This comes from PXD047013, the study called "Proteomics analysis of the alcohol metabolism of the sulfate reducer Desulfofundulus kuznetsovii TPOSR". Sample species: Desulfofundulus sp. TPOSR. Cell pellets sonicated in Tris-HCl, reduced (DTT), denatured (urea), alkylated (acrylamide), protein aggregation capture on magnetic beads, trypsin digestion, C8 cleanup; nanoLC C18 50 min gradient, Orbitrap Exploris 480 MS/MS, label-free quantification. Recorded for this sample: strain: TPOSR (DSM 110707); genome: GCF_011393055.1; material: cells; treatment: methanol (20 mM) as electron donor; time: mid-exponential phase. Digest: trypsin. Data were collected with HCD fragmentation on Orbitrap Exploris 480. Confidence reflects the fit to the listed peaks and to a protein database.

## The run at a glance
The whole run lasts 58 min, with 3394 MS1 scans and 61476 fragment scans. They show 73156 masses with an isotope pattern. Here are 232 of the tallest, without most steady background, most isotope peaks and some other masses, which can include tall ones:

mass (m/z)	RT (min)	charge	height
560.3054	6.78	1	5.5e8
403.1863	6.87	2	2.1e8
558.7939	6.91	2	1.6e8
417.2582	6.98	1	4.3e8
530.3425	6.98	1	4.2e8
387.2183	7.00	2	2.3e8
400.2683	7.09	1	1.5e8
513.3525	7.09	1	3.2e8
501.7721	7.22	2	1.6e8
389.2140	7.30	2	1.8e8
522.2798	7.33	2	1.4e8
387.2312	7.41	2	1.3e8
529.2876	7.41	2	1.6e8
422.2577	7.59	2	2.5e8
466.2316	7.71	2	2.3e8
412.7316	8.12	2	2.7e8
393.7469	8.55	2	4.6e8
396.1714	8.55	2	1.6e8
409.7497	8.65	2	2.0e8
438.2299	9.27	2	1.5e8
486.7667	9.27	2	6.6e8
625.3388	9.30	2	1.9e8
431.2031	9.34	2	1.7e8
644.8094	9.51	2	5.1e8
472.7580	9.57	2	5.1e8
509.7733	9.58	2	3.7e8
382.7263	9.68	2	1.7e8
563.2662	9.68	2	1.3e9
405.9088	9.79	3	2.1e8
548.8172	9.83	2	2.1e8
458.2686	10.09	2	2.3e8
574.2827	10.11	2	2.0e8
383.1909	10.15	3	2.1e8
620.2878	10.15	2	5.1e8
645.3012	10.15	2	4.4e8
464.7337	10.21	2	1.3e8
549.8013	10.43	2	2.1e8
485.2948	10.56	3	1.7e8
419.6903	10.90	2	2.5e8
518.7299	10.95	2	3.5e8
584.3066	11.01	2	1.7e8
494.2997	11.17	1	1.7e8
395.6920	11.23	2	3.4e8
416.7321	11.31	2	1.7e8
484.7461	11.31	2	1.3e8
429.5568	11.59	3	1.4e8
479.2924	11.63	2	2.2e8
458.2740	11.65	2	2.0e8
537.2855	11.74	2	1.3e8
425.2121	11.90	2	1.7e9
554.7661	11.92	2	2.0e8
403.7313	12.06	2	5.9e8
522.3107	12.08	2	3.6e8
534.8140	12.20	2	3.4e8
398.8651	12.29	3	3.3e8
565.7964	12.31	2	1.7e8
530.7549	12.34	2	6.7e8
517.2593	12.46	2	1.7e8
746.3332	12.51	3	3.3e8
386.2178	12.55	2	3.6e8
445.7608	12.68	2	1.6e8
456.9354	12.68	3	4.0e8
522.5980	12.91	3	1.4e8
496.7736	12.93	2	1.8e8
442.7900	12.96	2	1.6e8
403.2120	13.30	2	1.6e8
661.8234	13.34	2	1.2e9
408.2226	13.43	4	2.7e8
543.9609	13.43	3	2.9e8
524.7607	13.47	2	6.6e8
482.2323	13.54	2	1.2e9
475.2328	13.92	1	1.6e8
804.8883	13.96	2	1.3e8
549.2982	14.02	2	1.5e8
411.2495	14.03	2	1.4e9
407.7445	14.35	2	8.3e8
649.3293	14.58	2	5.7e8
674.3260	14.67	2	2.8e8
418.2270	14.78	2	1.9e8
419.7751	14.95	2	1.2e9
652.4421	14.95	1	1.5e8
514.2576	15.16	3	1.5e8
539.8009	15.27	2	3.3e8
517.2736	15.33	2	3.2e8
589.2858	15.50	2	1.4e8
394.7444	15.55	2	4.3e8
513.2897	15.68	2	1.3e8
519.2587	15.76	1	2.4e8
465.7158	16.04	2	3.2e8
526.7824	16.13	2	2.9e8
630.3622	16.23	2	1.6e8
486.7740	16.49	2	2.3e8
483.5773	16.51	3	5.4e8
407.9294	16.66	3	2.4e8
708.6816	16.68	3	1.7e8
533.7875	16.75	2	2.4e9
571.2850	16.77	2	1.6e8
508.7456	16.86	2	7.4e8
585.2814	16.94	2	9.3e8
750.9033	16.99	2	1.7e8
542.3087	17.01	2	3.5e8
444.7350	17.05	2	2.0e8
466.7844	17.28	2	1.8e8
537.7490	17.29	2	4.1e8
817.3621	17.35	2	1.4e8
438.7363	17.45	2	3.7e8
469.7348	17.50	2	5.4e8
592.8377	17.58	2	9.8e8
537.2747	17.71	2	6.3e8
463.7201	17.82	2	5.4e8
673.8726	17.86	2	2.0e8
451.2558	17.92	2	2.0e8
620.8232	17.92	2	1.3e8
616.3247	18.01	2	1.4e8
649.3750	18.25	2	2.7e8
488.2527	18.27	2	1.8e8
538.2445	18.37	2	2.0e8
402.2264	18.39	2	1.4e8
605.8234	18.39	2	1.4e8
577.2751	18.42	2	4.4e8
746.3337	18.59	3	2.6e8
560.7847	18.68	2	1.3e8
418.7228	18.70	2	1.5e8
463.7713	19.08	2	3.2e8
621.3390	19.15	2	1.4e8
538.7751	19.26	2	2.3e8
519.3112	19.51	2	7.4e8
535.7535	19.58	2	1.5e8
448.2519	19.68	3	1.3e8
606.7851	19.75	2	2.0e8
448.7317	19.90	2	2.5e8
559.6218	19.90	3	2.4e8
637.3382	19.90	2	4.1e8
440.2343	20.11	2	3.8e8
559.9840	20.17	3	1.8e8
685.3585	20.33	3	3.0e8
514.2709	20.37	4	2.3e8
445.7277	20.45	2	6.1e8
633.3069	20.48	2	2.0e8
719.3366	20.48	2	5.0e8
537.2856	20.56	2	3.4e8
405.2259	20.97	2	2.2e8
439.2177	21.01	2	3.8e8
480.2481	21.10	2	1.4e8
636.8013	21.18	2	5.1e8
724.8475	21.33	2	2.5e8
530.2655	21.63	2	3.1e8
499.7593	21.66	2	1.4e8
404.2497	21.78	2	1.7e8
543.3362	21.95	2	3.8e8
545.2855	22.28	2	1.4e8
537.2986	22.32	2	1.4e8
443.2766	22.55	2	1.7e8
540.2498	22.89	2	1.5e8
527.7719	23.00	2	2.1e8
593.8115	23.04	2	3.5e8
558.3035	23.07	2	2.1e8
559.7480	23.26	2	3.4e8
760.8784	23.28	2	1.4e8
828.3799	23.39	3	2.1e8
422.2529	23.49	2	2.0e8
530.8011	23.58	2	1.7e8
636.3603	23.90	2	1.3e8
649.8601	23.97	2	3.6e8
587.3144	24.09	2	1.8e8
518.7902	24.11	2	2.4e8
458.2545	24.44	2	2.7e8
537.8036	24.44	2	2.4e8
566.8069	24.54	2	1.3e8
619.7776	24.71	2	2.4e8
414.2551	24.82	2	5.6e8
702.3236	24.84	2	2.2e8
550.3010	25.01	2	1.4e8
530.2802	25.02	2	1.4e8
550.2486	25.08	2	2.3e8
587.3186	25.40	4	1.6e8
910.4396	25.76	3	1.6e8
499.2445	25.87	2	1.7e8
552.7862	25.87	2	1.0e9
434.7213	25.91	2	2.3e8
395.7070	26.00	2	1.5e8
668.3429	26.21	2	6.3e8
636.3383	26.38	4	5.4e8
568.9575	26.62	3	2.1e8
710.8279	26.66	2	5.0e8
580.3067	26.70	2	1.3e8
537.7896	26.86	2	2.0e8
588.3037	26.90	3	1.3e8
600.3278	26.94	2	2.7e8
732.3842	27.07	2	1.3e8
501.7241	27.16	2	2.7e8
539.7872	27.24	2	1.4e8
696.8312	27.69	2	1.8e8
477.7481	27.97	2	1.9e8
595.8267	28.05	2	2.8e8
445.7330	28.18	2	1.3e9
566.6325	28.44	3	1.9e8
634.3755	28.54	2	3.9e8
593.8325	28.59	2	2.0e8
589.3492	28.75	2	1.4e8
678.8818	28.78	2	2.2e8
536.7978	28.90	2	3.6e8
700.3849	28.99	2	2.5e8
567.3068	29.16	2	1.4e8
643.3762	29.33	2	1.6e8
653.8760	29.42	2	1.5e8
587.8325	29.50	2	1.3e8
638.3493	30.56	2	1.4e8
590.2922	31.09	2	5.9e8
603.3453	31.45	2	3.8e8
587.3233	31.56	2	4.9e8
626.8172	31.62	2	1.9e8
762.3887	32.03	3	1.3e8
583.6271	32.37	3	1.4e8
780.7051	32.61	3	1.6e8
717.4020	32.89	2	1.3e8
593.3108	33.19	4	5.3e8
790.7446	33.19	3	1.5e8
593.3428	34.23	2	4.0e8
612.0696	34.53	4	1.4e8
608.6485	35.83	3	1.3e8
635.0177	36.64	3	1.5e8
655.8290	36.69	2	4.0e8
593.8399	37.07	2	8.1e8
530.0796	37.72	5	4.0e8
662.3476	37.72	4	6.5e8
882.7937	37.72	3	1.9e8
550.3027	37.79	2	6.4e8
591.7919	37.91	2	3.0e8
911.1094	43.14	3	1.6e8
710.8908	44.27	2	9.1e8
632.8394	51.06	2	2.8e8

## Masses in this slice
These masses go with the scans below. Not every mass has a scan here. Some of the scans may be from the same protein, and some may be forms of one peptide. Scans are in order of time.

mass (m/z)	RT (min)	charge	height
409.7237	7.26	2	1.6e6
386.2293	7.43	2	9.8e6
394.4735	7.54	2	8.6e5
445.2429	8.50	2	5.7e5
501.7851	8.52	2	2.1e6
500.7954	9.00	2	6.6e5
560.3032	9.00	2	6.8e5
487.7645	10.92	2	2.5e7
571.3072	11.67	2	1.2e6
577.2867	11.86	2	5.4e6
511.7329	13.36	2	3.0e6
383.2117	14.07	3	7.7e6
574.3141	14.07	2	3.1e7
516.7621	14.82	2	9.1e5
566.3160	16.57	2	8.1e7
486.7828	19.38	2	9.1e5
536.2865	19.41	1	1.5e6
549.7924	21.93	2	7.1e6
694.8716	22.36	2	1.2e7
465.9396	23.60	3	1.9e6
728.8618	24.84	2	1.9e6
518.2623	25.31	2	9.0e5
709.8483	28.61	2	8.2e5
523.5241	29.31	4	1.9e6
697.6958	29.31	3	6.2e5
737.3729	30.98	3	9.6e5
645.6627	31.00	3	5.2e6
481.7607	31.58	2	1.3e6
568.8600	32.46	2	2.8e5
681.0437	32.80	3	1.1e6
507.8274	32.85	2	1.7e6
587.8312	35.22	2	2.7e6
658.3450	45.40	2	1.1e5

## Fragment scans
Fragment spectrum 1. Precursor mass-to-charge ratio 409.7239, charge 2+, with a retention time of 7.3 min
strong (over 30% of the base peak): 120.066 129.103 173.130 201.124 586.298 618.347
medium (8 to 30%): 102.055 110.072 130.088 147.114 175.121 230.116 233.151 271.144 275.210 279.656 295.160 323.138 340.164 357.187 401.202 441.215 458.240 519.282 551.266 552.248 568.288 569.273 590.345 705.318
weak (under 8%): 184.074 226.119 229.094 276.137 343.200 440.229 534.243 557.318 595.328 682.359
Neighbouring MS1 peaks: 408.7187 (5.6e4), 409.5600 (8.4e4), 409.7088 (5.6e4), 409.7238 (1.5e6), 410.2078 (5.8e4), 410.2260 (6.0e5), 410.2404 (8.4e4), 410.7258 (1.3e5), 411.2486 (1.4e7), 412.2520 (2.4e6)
Likeliest peptide: NNKTQIT [confident]
Matched peaks: 120.066 = y1 | 233.151 = y2 | 229.094 = b2 | 357.187 = b3 | 458.240 = b4 | 586.298 = b5 | 102.055 = y1-H2O | 343.200 = y3-H2O | 340.164 = b3-NH3 | 440.229 = b4-H2O | 441.215 = b4-NH3 | 568.288 = b5-H2O | 569.273 = b5-NH3 | 682.359 = b6-NH3 | 230.116 = TQ internal

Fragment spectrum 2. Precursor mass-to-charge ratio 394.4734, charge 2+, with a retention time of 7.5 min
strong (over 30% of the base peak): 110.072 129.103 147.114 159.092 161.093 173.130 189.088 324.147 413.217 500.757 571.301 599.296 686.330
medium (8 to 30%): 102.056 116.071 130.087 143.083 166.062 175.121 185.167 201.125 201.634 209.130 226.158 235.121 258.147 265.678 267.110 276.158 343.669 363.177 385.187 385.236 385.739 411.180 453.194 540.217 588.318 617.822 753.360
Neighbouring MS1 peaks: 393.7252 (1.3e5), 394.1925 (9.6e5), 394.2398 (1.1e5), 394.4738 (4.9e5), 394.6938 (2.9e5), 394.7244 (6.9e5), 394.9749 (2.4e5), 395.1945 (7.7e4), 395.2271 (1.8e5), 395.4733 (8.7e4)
Likeliest peptide: unidentified

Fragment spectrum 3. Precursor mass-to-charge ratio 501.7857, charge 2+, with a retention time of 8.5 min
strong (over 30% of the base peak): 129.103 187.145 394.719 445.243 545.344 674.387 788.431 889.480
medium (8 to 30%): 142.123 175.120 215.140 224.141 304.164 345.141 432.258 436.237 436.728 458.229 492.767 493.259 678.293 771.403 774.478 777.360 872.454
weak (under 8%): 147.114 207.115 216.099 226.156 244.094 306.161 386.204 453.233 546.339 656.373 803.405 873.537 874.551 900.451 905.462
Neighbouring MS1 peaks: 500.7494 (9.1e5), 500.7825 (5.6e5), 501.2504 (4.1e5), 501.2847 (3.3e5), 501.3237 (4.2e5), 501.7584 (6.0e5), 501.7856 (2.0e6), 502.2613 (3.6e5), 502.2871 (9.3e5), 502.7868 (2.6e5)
Likeliest peptide: ITNEIKER [confident]
Matched peaks: 175.120 = y1 | 304.164 = y2 | 432.258 = y3 | 545.344 = y4 | 674.387 = y5 | 788.431 = y6 | 394.719 = y6²⁺ | 889.480 = y7 | 445.243 = y7²⁺ | 215.140 = b2 | 458.229 = b4 | 656.373 = y5-H2O | 771.403 = y6-NH3 | 386.204 = y6-NH3²⁺ | 872.454 = y7-NH3 | 436.237 = y7-H2O²⁺ | 436.728 = y7-NH3²⁺ | 187.145 = a2 | 216.099 = TN internal | 244.094 = NE internal | 345.141 = TNE internal

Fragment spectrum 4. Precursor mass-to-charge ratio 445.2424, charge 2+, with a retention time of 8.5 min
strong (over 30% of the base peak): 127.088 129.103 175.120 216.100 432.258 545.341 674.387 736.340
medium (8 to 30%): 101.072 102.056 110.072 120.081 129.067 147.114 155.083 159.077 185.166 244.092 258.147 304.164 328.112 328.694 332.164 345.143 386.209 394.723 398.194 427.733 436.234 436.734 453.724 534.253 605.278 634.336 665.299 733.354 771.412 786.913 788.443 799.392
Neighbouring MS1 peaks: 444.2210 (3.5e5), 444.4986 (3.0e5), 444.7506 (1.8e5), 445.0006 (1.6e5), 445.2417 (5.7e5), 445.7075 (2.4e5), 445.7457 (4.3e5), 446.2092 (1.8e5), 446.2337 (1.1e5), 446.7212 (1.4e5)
Relative to scan 3, this peptide measures about 113.09 Da lighter. The two peak together, so the shorter may have broken off the longer in the ion source. The peaks in common include scan 3's y1, y2, y3, y4, y5 and y6²⁺. Moved by the same mass: scan 3's b4 to 345.143 (b3 here).
Likeliest peptide: TNEIKER [confident]
Matched peaks: 175.120 = y1 | 304.164 = y2 | 432.258 = y3 | 545.341 = y4 | 674.387 = y5 | 394.723 = y6²⁺ | 216.100 = b2 | 345.143 = b3 | 328.694 = y5-H2O²⁺ | 771.412 = y6-NH3 | 386.209 = y6-NH3²⁺ | 328.112 = b3-NH3 | 436.234 = p-H2O²⁺ | 436.734 = p-NH3²⁺ | 244.092 = NE internal | 258.147 = KE internal | 102.056 = E immonium

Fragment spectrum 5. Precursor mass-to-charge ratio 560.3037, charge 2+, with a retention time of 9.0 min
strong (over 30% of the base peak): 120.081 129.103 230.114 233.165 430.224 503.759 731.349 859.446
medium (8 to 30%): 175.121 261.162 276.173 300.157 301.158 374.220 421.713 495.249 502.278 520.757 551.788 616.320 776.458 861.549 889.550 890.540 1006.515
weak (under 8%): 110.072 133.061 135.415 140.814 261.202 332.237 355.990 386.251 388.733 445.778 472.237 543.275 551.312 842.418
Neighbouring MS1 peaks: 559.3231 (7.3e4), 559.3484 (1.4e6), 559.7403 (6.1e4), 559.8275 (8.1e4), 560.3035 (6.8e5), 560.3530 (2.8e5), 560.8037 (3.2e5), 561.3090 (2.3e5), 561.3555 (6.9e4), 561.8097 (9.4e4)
Likeliest peptide: LFKDNQGAAR [confident]
Matched peaks: 175.121 = y1 | 374.220 = y4 | 502.278 = y5 | 616.320 = y6 | 731.349 = y7 | 859.446 = y8 | 430.224 = y8²⁺ | 1006.515 = y9 | 503.759 = y9²⁺ | 261.162 = b2 | 842.418 = y8-NH3 | 421.713 = y8-NH3²⁺ | 495.249 = y9-NH3²⁺ | 301.158 = b5-NH3²⁺ | 233.165 = a2 | 551.788 = p-NH3²⁺ | 276.173 = FK internal | 120.081 = F immonium

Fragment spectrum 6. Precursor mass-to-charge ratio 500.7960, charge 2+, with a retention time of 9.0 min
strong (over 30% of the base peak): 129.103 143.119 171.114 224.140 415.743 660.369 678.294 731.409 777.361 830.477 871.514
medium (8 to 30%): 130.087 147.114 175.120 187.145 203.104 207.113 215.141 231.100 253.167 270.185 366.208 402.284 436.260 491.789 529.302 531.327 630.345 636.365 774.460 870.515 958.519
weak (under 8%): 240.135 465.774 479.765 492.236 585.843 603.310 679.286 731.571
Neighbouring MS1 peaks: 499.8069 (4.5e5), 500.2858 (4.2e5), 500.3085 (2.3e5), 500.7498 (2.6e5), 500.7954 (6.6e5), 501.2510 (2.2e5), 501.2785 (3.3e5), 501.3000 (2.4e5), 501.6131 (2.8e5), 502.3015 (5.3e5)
Likeliest peptide: AVVAEEVRK [confident]
Matched peaks: 147.114 = y1 | 402.284 = y3 | 531.327 = y4 | 660.369 = y5 | 731.409 = y6 | 366.208 = y6²⁺ | 830.477 = y7 | 415.743 = y7²⁺ | 171.114 = b2 | 270.185 = b3 | 129.103 = y1-H2O | 130.087 = y1-NH3 | 143.119 = a2 | 491.789 = p-H2O²⁺

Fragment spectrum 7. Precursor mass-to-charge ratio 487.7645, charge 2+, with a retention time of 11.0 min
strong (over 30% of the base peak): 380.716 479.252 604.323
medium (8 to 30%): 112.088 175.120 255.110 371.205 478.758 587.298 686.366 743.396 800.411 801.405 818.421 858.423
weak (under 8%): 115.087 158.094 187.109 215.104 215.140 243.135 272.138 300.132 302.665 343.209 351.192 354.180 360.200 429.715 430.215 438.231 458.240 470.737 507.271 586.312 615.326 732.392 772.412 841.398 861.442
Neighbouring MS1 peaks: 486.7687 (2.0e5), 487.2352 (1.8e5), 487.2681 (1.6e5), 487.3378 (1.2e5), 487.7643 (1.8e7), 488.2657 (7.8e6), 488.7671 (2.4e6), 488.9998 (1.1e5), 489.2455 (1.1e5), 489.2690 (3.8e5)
Likeliest peptide: VDRPFANR [confident]
Matched peaks: 175.120 = y1 | 360.200 = y3 | 507.271 = y4 | 604.323 = y5 | 302.665 = y5²⁺ | 380.716 = y6²⁺ | 438.231 = y7²⁺ | 215.104 = b2 | 371.205 = b3 | 615.326 = b5 | 686.366 = b6 | 800.411 = b7 | 158.094 = y1-NH3 | 272.138 = y2-NH3 | 587.298 = y5-NH3 | 743.396 = y6-NH3 | 858.423 = y7-NH3 | 429.715 = y7-NH3²⁺ | 354.180 = b3-NH3 | 187.109 = a2 | 343.209 = a3 | 772.412 = a7 | 478.758 = p-H2O²⁺ | 479.252 = p-NH3²⁺ | 112.088 = R-NH3 immonium | 430.215 = y7-NH3²⁺ 13C

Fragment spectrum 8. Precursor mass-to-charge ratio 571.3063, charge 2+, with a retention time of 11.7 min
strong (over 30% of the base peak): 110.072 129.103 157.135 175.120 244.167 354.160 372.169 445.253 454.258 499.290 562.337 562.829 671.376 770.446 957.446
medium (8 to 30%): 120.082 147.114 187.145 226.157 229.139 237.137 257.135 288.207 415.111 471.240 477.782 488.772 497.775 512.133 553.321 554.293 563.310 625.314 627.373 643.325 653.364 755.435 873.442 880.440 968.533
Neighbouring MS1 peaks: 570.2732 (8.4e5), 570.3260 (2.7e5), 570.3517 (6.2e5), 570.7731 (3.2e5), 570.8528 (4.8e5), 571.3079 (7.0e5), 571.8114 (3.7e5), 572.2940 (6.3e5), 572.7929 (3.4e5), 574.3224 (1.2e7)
Likeliest peptide: FSHVTAPGTPK [confident]
Matched peaks: 147.114 = y1 | 244.167 = y2 | 499.290 = y5 | 671.376 = y7 | 770.446 = y8 | 454.258 = y9²⁺ | 497.775 = y10²⁺ | 372.169 = b3 | 471.240 = b4 | 643.325 = b6 | 129.103 = y1-H2O | 226.157 = y2-H2O | 653.364 = y7-H2O | 445.253 = y9-H2O²⁺ | 488.772 = y10-H2O²⁺ | 354.160 = b3-H2O | 625.314 = b6-H2O | 880.440 = b9-H2O | 237.137 = HV internal | 110.072 = H immonium | 120.082 = F immonium

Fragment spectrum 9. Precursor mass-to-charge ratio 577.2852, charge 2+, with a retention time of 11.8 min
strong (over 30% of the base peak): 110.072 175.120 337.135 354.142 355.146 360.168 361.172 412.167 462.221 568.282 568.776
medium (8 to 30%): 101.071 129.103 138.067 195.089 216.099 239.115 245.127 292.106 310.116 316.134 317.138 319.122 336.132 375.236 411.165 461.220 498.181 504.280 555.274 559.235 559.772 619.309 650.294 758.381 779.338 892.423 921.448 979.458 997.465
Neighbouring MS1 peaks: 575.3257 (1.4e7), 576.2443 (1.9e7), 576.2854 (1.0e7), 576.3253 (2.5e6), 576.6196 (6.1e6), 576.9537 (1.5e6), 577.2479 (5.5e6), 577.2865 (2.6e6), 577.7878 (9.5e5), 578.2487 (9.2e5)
Likeliest peptide: NTYRDELSR [confident]
Matched peaks: 175.120 = y1 | 375.236 = y3 | 504.280 = y4 | 619.309 = y5 | 216.099 = b2 | 650.294 = b5 | 779.338 = b6 | 892.423 = b7 | 979.458 = b8 | 245.127 = y2-NH3 | 758.381 = y6-NH3 | 921.448 = y7-NH3 | 317.138 = b5-NH3²⁺ | 568.282 = p-H2O²⁺ | 568.776 = p-NH3²⁺

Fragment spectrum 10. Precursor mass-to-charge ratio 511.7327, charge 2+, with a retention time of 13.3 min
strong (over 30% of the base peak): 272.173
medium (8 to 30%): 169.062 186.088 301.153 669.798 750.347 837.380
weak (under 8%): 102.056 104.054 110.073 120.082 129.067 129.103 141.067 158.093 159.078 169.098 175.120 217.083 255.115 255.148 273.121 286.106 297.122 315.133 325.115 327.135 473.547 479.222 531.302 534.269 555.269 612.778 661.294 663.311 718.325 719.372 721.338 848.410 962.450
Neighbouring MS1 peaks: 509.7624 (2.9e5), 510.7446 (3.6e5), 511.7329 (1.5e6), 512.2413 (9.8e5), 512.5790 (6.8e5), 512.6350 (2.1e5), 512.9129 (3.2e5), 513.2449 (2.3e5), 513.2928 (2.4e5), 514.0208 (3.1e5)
Likeliest peptide: ANSSEFDPR [confident]
Matched peaks: 175.120 = y1 | 272.173 = y2 | 534.269 = y4 | 663.311 = y5 | 750.347 = y6 | 837.380 = y7 | 186.088 = b2 | 273.121 = b3 | 255.148 = y2-NH3 | 169.062 = b2-NH3 | 158.093 = a2 | 217.083 = SE internal | 102.056 = E immonium | 120.082 = F immonium

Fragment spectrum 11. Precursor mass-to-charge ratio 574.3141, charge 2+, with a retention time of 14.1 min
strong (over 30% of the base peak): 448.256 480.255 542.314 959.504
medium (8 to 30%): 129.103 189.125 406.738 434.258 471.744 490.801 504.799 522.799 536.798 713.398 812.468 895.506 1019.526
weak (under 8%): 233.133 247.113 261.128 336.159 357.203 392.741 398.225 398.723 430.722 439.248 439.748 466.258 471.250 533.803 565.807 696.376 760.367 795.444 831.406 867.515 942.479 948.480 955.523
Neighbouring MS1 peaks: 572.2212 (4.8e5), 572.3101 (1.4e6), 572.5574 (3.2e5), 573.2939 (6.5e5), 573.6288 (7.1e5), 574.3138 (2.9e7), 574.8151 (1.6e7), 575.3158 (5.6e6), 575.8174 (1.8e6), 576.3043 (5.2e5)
Likeliest peptide: KAIREDVM(ox)IG [confident]
Matched peaks: 189.125 = y2 | 336.159 = y3 | 948.480 = y8 | 1019.526 = y9 | 713.398 = b6 | 357.203 = b6²⁺ | 812.468 = b7 | 406.738 = b7²⁺ | 959.504 = b8 | 480.255 = b8²⁺ | 536.798 = b9²⁺ | 955.523 = y9-CH4SO | 696.376 = b6-NH3 | 795.444 = b7-NH3 | 398.225 = b7-NH3²⁺ | 895.506 = b8-CH4SO | 942.479 = b8-NH3 | 471.250 = b8-H2O²⁺ | 471.744 = b8-NH3²⁺ | 542.314 = p-CH4SO²⁺ | 233.133 = M(ox)I-CO internal | 247.113 = VM(ox) internal | 261.128 = M(ox)I internal

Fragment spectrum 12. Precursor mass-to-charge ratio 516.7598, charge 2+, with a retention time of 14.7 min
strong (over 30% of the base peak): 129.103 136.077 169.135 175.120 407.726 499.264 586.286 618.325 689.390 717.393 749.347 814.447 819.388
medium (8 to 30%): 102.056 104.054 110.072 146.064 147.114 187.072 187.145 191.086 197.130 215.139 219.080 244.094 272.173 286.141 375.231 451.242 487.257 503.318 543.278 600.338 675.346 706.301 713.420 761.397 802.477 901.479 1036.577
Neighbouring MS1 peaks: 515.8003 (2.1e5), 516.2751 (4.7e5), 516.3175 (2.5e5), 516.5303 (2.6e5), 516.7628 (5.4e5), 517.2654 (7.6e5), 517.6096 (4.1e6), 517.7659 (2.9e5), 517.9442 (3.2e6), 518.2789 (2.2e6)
Likeliest peptide: MSPVNEVTR [fairly confident]
Matched peaks: 175.120 = y1 | 618.325 = y5 | 717.393 = y6 | 814.447 = y7 | 407.726 = y7²⁺ | 901.479 = y8 | 451.242 = y8²⁺ | 219.080 = b2 | 487.257 = y4-NH3 | 191.086 = a2 | 102.056 = E immonium | 104.054 = M immonium

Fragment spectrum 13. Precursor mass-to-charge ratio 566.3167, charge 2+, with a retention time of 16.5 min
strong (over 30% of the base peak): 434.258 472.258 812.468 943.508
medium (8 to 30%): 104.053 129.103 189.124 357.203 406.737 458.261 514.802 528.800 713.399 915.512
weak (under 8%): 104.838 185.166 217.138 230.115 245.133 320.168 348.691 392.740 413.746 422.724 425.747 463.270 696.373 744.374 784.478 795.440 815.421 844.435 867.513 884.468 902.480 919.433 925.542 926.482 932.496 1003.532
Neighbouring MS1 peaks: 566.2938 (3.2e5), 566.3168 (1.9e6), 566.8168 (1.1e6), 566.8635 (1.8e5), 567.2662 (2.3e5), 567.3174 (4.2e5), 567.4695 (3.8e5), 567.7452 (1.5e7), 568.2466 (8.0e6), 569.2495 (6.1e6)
Relative to scan 11, this peptide measures about 15.99 Da lighter. Recurring here: that scan's b6, b6²⁺, b7, b7²⁺ and y2. Moved by the same mass, divided by the ion's charge: scan 11's b8 to 943.508, b8²⁺ to 472.258, b9²⁺ to 528.800, y3 to 320.168, y8 to 932.496.
Likeliest peptide: KAIREDVMIG [confident]
Matched peaks: 189.124 = y2 | 320.168 = y3 | 932.496 = y8 | 1003.532 = y9 | 713.399 = b6 | 357.203 = b6²⁺ | 812.468 = b7 | 406.737 = b7²⁺ | 943.508 = b8 | 472.258 = b8²⁺ | 528.800 = b9²⁺ | 696.373 = b6-NH3 | 348.691 = b6-NH3²⁺ | 795.440 = b7-NH3 | 926.482 = b8-NH3 | 915.512 = a8 | 217.138 = MI-CO internal | 245.133 = MI internal | 104.053 = M immonium

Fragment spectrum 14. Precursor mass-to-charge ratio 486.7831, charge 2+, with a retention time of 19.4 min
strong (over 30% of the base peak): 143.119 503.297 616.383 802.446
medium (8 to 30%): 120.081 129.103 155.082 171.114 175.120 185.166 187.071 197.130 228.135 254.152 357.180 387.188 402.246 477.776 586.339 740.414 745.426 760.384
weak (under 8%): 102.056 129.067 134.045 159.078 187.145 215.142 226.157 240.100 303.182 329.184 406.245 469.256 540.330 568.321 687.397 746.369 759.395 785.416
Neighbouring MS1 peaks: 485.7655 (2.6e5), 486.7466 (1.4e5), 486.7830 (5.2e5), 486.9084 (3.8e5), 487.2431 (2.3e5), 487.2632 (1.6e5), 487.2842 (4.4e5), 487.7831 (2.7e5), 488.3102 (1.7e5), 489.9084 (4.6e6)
Likeliest peptide: GLGEITVQR [fairly confident]
Matched peaks: 175.120 = y1 | 303.182 = y2 | 402.246 = y3 | 503.297 = y4 | 616.383 = y5 | 745.426 = y6 | 802.446 = y7 | 171.114 = b2 | 228.135 = b3 | 357.180 = b4 | 785.416 = y7-NH3 | 143.119 = a2 | 329.184 = a4 | 477.776 = p-H2O²⁺ | 159.078 = GE-CO internal | 187.071 = GE internal | 187.145 = IT-CO internal | 197.130 = IT-H2O internal | 215.142 = IT internal | 102.056 = E immonium

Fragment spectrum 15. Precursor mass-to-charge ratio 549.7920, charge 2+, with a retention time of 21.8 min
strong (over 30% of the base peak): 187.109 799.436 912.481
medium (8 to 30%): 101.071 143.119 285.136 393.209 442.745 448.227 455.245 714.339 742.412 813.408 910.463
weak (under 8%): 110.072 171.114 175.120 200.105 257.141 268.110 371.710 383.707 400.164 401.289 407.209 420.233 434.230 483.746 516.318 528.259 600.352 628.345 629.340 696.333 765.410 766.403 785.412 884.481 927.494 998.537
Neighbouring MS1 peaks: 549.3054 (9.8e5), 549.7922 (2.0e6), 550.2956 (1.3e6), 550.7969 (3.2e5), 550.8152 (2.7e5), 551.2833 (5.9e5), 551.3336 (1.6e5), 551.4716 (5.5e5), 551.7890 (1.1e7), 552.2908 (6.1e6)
Likeliest peptide: FHDKWVVPA [confident]
Matched peaks: 187.109 = y2 | 285.136 = b2 | 400.164 = b3 | 528.259 = b4 | 714.339 = b5 | 813.408 = b6 | 407.209 = b6²⁺ | 912.481 = b7 | 696.333 = b5-H2O | 448.227 = b7-NH3²⁺ | 257.141 = a2 | 785.412 = a6 | 884.481 = a7 | 110.072 = H immonium

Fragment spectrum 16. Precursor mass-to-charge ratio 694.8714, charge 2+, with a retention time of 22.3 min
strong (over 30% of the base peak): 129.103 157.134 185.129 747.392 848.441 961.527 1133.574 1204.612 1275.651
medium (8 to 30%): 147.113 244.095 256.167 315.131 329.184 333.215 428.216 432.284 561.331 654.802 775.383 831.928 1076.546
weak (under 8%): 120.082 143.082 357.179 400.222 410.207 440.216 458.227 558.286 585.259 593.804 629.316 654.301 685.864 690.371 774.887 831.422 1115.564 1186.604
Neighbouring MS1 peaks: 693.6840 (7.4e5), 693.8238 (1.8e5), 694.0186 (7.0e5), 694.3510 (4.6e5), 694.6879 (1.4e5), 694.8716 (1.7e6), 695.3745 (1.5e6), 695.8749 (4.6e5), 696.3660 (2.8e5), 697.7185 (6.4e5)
Likeliest peptide: IAAGDLTGEEVSVK [confident]
Matched peaks: 147.113 = y1 | 333.215 = y3 | 432.284 = y4 | 561.331 = y5 | 690.371 = y6 | 747.392 = y7 | 848.441 = y8 | 961.527 = y9 | 1076.546 = y10 | 1133.574 = y11 | 1204.612 = y12 | 1275.651 = y13 | 185.129 = b2 | 256.167 = b3 | 428.216 = b5 | 129.103 = y1-H2O | 1115.564 = y11-H2O | 558.286 = y11-H2O²⁺ | 1186.604 = y12-H2O | 593.804 = y12-H2O²⁺ | 410.207 = b5-H2O | 157.134 = a2 | 400.222 = a5 | 685.864 = p-H2O²⁺ | 143.082 = AA internal | 244.095 = AGD internal | 315.131 = AAGD internal | 357.179 = AGDL internal

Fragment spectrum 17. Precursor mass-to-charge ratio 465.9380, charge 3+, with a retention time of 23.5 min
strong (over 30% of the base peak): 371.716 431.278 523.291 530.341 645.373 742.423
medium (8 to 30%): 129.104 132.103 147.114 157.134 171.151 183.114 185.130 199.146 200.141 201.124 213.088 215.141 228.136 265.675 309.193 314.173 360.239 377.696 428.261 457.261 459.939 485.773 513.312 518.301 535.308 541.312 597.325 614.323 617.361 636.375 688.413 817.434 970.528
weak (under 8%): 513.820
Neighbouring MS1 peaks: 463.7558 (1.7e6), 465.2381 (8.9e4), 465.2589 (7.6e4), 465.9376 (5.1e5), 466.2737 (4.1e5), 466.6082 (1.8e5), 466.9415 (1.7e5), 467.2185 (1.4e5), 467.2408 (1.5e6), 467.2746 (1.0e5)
Likeliest peptide: QVVVDIPDVAGRK [confident]
Matched peaks: 147.114 = y1 | 360.239 = y3 | 431.278 = y4 | 530.341 = y5 | 265.675 = y5²⁺ | 645.373 = y6 | 742.423 = y7 | 371.716 = y7²⁺ | 428.261 = y8²⁺ | 970.528 = y9 | 485.773 = y9²⁺ | 535.308 = y10²⁺ | 228.136 = b2 | 541.312 = b5 | 129.104 = y1-H2O | 513.312 = y5-NH3 | 309.193 = b3-H2O | 523.291 = b5-H2O | 636.375 = b6-H2O | 200.141 = a2 | 459.939 = p-H2O³⁺ | 171.151 = VV-CO internal | 199.146 = VV internal | 213.088 = PD internal | 314.173 = VVD internal

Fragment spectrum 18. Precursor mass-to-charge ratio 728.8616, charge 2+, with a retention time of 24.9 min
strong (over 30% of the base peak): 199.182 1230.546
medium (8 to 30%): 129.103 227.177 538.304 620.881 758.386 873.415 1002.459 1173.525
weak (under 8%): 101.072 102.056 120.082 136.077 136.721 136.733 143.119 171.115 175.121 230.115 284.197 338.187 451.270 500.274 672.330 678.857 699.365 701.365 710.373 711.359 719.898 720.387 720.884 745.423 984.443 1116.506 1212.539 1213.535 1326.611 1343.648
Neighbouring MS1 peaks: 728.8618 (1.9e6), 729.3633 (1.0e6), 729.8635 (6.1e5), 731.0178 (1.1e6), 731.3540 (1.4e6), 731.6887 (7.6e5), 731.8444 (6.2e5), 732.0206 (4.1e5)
Likeliest peptide: IIGGNEDGYSIYR [confident]
Matched peaks: 175.121 = y1 | 338.187 = y2 | 451.270 = y3 | 538.304 = y4 | 701.365 = y5 | 758.386 = y6 | 873.415 = y7 | 1002.459 = y8 | 1116.506 = y9 | 1173.525 = y10 | 1230.546 = y11 | 1343.648 = y12 | 672.330 = y12²⁺ | 227.177 = b2 | 284.197 = b3 | 984.443 = y8-H2O | 1212.539 = y11-H2O | 1213.535 = y11-NH3 | 1326.611 = y12-NH3 | 199.182 = a2 | 143.119 = IG-CO internal | 171.115 = IG internal | 102.056 = E immonium | 136.077 = Y immonium

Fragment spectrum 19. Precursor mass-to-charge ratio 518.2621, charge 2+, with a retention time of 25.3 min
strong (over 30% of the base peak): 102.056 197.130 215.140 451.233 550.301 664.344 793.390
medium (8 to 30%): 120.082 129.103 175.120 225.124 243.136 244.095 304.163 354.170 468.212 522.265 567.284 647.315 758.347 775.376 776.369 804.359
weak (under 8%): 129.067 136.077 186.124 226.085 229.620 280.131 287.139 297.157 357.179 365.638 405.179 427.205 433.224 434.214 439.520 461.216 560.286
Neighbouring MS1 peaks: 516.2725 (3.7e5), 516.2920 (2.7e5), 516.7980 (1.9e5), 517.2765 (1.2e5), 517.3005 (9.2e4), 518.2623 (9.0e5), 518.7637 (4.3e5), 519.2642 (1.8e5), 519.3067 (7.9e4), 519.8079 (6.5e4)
Likeliest peptide: ELENVFER [confident]
Matched peaks: 175.120 = y1 | 304.163 = y2 | 451.233 = y3 | 550.301 = y4 | 664.344 = y5 | 793.390 = y6 | 243.136 = b2 | 287.139 = y2-NH3 | 433.224 = y3-H2O | 434.214 = y3-NH3 | 647.315 = y5-NH3 | 775.376 = y6-H2O | 776.369 = y6-NH3 | 225.124 = b2-H2O | 354.170 = b3-H2O | 468.212 = b4-H2O | 567.284 = b5-H2O | 102.056 = a1 | 215.140 = a2 | 226.085 = EN-H2O internal | 244.095 = EN internal | 357.179 = LEN internal | 120.082 = F immonium

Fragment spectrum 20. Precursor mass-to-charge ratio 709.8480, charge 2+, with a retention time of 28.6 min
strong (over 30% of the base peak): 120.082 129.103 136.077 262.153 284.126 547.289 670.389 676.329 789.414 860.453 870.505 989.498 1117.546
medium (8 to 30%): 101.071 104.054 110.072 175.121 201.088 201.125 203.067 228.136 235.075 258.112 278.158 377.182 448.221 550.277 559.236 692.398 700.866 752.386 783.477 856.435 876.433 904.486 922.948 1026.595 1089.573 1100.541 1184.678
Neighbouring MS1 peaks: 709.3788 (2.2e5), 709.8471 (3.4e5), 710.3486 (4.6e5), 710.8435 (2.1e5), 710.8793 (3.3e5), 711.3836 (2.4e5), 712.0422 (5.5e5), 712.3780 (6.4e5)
Likeliest peptide: DSVQEAIEVADSR [confident]
Matched peaks: 175.121 = y1 | 262.153 = y2 | 377.182 = y3 | 448.221 = y4 | 547.289 = y5 | 676.329 = y6 | 789.414 = y7 | 860.453 = y8 | 989.498 = y9 | 1117.546 = y10 | 203.067 = b2 | 559.236 = b5 | 1100.541 = y10-NH3 | 550.277 = y10-H2O²⁺ | 284.126 = b3-H2O | 201.088 = EA internal | 228.136 = VQ internal | 258.112 = QE internal | 101.071 = Q immonium

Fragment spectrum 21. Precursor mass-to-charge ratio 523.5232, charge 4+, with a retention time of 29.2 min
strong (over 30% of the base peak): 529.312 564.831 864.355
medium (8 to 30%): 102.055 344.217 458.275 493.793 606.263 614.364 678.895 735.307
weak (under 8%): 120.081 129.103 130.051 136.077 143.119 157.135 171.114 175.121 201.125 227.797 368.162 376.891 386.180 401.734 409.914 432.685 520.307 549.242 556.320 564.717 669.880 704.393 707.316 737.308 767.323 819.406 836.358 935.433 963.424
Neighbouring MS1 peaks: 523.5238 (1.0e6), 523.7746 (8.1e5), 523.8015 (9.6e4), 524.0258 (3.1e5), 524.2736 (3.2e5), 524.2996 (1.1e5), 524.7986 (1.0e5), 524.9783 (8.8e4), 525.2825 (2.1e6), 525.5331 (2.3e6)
Likeliest peptide: DRNYGEEVAAAIDKEVRR [confident]
Matched peaks: 175.121 = y1 | 344.217 = y5²⁺ | 401.734 = y6²⁺ | 458.275 = y7²⁺ | 493.793 = y8²⁺ | 529.312 = y9²⁺ | 564.831 = y10²⁺ | 376.891 = y10³⁺ | 614.364 = y11²⁺ | 409.914 = y11³⁺ | 678.895 = y12²⁺ | 386.180 = b3 | 549.242 = b4 | 606.263 = b5 | 735.307 = b6 | 368.162 = b6²⁺ | 864.355 = b7 | 432.685 = b7²⁺ | 963.424 = b8 | 520.307 = y9-H2O²⁺ | 556.320 = y10-NH3²⁺ | 669.880 = y12-H2O²⁺ | 707.316 = a6 | 836.358 = a7 | 935.433 = a8 | 143.119 = VA-CO internal | 171.114 = VA internal | 102.055 = E immonium | 136.077 = Y immonium

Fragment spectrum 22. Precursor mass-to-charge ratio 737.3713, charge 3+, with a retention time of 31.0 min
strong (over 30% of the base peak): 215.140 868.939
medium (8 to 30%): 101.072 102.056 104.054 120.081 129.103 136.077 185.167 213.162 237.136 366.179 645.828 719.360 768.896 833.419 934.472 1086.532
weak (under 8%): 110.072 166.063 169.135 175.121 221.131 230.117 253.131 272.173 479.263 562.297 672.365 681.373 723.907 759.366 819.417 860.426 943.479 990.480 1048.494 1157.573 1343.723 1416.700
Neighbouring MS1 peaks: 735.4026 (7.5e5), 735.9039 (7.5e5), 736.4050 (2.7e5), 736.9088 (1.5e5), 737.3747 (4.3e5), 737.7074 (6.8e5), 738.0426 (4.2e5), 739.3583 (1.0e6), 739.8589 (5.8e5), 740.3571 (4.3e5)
Likeliest peptide: VHELTPEERQAFVEAMQPV [confident]
Matched peaks: 215.140 = y2 | 237.136 = b2 | 366.179 = b3 | 479.263 = b4 | 645.828 = b11²⁺ | 719.360 = b12²⁺ | 768.896 = b13²⁺ | 833.419 = b14²⁺ | 868.939 = b15²⁺ | 562.297 = b5-H2O | 860.426 = b15-NH3²⁺ | 101.072 = Q immonium | 102.056 = E immonium | 104.054 = M immonium | 110.072 = H immonium | 120.081 = F immonium

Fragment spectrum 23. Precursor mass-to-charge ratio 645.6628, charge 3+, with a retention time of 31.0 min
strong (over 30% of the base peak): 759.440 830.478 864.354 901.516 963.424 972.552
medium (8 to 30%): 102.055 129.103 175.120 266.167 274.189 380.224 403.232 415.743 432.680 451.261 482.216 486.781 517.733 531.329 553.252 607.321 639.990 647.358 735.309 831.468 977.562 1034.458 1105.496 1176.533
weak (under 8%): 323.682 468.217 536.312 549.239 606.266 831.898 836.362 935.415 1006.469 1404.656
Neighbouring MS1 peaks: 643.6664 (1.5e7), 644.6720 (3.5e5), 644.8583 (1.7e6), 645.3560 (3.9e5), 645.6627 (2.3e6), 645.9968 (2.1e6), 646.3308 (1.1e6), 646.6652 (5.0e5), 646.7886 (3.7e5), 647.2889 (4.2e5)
Compared with scan 21, the neutral mass is about 156.10 Da lighter. Shared peaks include scan 21's b4, b5, b6, b7, b7²⁺, b8 and y1. Moved by the same mass, divided by the ion's charge: scan 21's y5²⁺ to 266.167 (y4²⁺ here), y6²⁺ to 323.682 (y5²⁺ here), y7²⁺ to 380.224 (y6²⁺ here), y8²⁺ to 415.743 (y7²⁺ here), y9²⁺ to 451.261 (y8²⁺ here).
Likeliest peptide: DRNYGEEVAAAIDKEVR [confident]
Matched peaks: 175.120 = y1 | 274.189 = y2 | 403.232 = y3 | 531.329 = y4 | 266.167 = y4²⁺ | 323.682 = y5²⁺ | 759.440 = y6 | 380.224 = y6²⁺ | 830.478 = y7 | 415.743 = y7²⁺ | 901.516 = y8 | 451.261 = y8²⁺ | 972.552 = y9 | 486.781 = y9²⁺ | 536.312 = y10²⁺ | 607.321 = y16³⁺ | 549.239 = b4 | 606.266 = b5 | 735.309 = b6 | 864.354 = b7 | 432.680 = b7²⁺ | 963.424 = b8 | 482.216 = b8²⁺ | 1034.458 = b9 | 517.733 = b9²⁺ | 1105.496 = b10 | 553.252 = b10²⁺ | 1176.533 = b11 | 1404.656 = b13 | 836.362 = a7 | 1006.469 = a9 | 639.990 = p-NH3³⁺ | 102.055 = E immonium

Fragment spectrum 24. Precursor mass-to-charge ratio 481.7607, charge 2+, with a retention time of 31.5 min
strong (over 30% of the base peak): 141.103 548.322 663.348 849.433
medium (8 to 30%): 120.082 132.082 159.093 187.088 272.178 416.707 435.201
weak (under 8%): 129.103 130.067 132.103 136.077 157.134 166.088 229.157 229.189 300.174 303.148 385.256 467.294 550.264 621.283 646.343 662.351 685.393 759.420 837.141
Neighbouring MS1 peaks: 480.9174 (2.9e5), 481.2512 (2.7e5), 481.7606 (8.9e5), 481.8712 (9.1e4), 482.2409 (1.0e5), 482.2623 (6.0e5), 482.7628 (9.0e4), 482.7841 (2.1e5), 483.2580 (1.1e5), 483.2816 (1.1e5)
Likeliest peptide: LWDYRPL [confident]
Matched peaks: 132.103 = y1 | 229.157 = y2 | 385.256 = y3 | 548.322 = y4 | 663.348 = y5 | 849.433 = y6 | 300.174 = b2 | 416.707 = y6-NH3²⁺ | 272.178 = a2 | 435.201 = DYR internal | 621.283 = WDYR internal | 136.077 = Y immonium | 159.093 = W immonium

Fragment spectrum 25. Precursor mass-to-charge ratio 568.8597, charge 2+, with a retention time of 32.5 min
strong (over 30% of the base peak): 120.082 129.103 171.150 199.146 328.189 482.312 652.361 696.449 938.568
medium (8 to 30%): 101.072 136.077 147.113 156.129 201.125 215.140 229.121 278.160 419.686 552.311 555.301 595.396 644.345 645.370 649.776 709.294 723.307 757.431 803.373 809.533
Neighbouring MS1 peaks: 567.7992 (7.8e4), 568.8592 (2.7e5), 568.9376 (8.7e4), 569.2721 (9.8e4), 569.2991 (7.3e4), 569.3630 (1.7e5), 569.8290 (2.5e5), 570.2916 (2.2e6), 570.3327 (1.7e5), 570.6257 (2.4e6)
Likeliest peptide: VVEITIPPLR [confident]
Matched peaks: 482.312 = y4 | 595.396 = y5 | 696.449 = y6 | 809.533 = y7 | 938.568 = y8 | 199.146 = b2 | 328.189 = b3 | 171.150 = a2 | 201.125 = VE-CO internal | 215.140 = IT internal | 229.121 = VE internal

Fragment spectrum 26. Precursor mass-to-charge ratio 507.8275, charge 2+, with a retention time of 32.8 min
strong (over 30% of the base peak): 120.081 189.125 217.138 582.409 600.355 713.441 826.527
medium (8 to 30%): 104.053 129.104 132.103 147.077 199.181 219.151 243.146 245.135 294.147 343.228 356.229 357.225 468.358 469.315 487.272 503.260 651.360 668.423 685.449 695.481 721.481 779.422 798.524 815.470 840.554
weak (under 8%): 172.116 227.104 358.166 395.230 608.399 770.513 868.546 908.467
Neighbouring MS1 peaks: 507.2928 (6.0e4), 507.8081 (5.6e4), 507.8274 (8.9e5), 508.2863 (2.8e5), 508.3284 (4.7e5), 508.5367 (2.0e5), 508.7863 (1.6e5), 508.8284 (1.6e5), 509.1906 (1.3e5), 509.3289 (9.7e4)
Likeliest peptide: MLNKIILIG [fairly confident]
Matched peaks: 189.125 = y2 | 770.513 = y7 | 245.135 = b2 | 487.272 = b4 | 600.355 = b5 | 713.441 = b6 | 357.225 = b6²⁺ | 826.527 = b7 | 217.138 = a2 | 685.449 = a6 | 243.146 = NK internal | 356.229 = LNK internal | 468.358 = KIIL internal | 469.315 = LNKI internal | 104.053 = M immonium

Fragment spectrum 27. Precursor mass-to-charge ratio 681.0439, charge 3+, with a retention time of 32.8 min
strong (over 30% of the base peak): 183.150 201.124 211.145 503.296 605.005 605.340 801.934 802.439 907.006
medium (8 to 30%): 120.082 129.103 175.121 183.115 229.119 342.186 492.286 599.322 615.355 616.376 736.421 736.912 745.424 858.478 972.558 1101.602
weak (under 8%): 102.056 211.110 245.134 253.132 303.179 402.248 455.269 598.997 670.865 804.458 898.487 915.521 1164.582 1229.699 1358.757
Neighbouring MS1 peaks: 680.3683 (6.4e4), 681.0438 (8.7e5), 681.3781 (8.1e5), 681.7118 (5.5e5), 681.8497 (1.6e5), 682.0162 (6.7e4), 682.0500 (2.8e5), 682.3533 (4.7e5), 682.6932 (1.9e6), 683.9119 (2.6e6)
Relative to scan 14, the neutral mass is about 1068.56 Da heavier. The peaks in common include that scan's y1, y2, y3, y4, y5, y6 and y7.
Likeliest peptide: EVPLMLEKEGLGEITVQR [confident]
Matched peaks: 175.121 = y1 | 303.179 = y2 | 402.248 = y3 | 503.296 = y4 | 616.376 = y5 | 745.424 = y6 | 802.439 = y7 | 915.521 = y8 | 972.558 = y9 | 1101.602 = y10 | 1229.699 = y11 | 615.355 = y11²⁺ | 1358.757 = y12 | 736.421 = y13²⁺ | 801.934 = y14²⁺ | 858.478 = y15²⁺ | 907.006 = y16²⁺ | 605.005 = y16³⁺ | 229.119 = b2 | 898.487 = y8-NH3 | 670.865 = y12-H2O²⁺ | 211.110 = b2-H2O | 102.056 = a1 | 201.124 = a2 | 183.150 = PL-CO internal | 211.145 = PL internal | 245.134 = LM internal | 342.186 = PLM internal | 455.269 = PLML internal | 605.340 = y16³⁺ 13C

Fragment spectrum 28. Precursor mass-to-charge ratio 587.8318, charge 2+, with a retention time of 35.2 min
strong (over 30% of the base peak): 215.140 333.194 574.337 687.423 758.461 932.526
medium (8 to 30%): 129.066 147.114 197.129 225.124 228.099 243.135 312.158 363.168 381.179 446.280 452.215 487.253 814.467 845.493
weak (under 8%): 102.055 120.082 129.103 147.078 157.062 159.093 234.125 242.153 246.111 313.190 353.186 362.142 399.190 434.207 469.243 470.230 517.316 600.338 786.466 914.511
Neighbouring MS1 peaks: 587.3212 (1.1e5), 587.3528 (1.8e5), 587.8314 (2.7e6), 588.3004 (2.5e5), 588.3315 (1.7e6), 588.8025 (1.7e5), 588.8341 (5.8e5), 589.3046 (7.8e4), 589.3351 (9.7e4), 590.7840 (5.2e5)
Likeliest peptide: ELSSALGAIWK [confident]
Matched peaks: 147.114 = y1 | 333.194 = y2 | 446.280 = y3 | 517.316 = y4 | 574.337 = y5 | 687.423 = y6 | 758.461 = y7 | 845.493 = y8 | 932.526 = y9 | 243.135 = b2 | 129.103 = y1-H2O | 914.511 = y9-H2O | 225.124 = b2-H2O | 312.158 = b3-H2O | 399.190 = b4-H2O | 470.230 = b5-H2O | 102.055 = a1 | 215.140 = a2 | 129.066 = GA internal | 228.099 = SSA-H2O internal | 242.153 = ALG internal | 246.111 = SSA internal | 313.190 = ALGA internal | 159.093 = W immonium

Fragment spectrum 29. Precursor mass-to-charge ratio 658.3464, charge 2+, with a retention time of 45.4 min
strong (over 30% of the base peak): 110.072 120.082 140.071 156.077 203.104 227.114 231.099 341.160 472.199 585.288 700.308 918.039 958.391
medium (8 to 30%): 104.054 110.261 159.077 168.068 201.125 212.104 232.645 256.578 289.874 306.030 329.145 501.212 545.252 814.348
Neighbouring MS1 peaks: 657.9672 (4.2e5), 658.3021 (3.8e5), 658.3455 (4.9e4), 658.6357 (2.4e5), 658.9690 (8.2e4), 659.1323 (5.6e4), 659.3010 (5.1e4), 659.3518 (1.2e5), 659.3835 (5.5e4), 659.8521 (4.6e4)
Likeliest peptide: not identified

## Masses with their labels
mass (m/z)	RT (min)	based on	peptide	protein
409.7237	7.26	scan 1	NNKTQIT	ftsH
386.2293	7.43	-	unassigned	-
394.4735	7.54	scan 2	unassigned	-
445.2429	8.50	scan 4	TNEIKER	pyrG
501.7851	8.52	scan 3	ITNEIKER	pyrG
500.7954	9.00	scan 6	AVVAEEVRK	Methyl-accepting chemotaxis protein (A0A1M6GK84)
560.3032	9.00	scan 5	LFKDNQGAAR	C4-dicarboxylate-binding protein DctP (A0A1M6G534)
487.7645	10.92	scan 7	VDRPFANR	Single-stranded DNA-binding protein (A0A1M6D4A4)
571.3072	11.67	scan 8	FSHVTAPGTPK	a variant or close relative of C4-dicarboxylate-binding protein DctP (A0A1M6G534)
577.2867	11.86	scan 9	NTYRDELSR	pyrG
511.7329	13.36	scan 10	ANSSEFDPR	pyrG
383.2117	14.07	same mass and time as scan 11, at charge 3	KAIREDVM(ox)IG	Methylene-tetrahydrofolate reductase C terminal (A0A1M6DLW0)
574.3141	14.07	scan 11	KAIREDVM(ox)IG	Methylene-tetrahydrofolate reductase C terminal (A0A1M6DLW0)
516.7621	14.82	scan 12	MSPVNEVTR	UPF0182 protein SAMN02745219_00897 (A0A1M6DFG6)
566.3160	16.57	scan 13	KAIREDVMIG	Methylene-tetrahydrofolate reductase C terminal (A0A1M6DLW0)
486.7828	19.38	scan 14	GLGEITVQR	pyrG
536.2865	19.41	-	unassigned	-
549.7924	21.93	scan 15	FHDKWVVPA	Methylene-tetrahydrofolate reductase C terminal (A0A1M6DLW0)
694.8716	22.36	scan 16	IAAGDLTGEEVSVK	a variant or close relative of Methyl-accepting chemotaxis protein (A0A1M6GK84)
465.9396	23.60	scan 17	QVVVDIPDVAGRK	ftsH
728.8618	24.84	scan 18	IIGGNEDGYSIYR	PAS domain S-box-containing protein (A0A1M6BKA0)
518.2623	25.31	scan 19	ELENVFER	PAS domain S-box-containing protein (A0A1M6BKA0)
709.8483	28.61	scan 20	DSVQEAIEVADSR	PAS domain S-box-containing protein (A0A1M6BKA0)
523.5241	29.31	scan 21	DRNYGEEVAAAIDKEVRR	ftsH
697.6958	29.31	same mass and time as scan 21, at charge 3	DRNYGEEVAAAIDKEVRR	ftsH
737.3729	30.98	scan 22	VHELTPEERQAFVEAMQPV	C4-dicarboxylate-binding protein DctP (A0A1M6G534)
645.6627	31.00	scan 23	DRNYGEEVAAAIDKEVR	ftsH
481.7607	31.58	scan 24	LWDYRPL	UPF0182 protein SAMN02745219_00897 (A0A1M6DFG6)
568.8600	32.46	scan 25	VVEITIPPLR	PAS domain S-box-containing protein (A0A1M6BKA0)
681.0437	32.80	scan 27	EVPLMLEKEGLGEITVQR	pyrG
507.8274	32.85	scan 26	MLNKIILIG	Single-stranded DNA-binding protein (A0A1M6D4A4)
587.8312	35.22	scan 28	ELSSALGAIWK	metG
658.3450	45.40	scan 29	unassigned	-

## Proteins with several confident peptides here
- Scans 1, 17, 21 and 23: 4 peptides of ATP-dependent zinc metalloprotease FtsH (ftsH, A0A1M6DXY9, Desulfofundulus thermosubterraneus). These scans cover residues 323-335, 382-388 and 539-556 of its 610 residues.
- Scans 3, 4, 9, 10, 14 and 27: 6 peptides of CTP synthase (pyrG, A0A1M6KBS1, Desulfofundulus thermosubterraneus). These scans cover residues 118-125, 247-264, 401-409 and 467-475 of its 536 residues.
- Scans 5, 8 and 22: 3 peptides of C4-dicarboxylate-binding protein DctP (SAMN02745219_01625, A0A1M6G534, Desulfofundulus thermosubterraneus) or of its close relatives.
- Scans 6 and 16: 2 peptides of Methyl-accepting chemotaxis protein (SAMN02745219_01764, A0A1M6GK84, Desulfofundulus thermosubterraneus) or of its close relatives.
- Scans 7 and 26: 2 peptides of Single-stranded DNA-binding protein (SAMN02745219_00812, A0A1M6D4A4, Desulfofundulus thermosubterraneus). These scans cover residues 1-9 and 33-40 of its 139 residues.
- Scans 11, 13 and 15: 2 peptides of Methylene-tetrahydrofolate reductase C terminal (SAMN02745219_00965, A0A1M6DLW0, Desulfofundulus thermosubterraneus). These scans cover residues 105-113 and 214-223 of its 223 residues.
- Scans 12 and 24: 2 peptides of UPF0182 protein SAMN02745219_00897 (SAMN02745219_00897, A0A1M6DFG6, Desulfofundulus thermosubterraneus). These scans cover residues 365-371 and 438-446 of its 912 residues.
- Scans 18, 19, 20 and 25: 4 peptides of PAS domain S-box-containing protein (SAMN02745219_00425, A0A1M6BKA0, Desulfofundulus thermosubterraneus). These scans cover residues 8-20, 126-138, 420-429 and 476-483 of its 568 residues.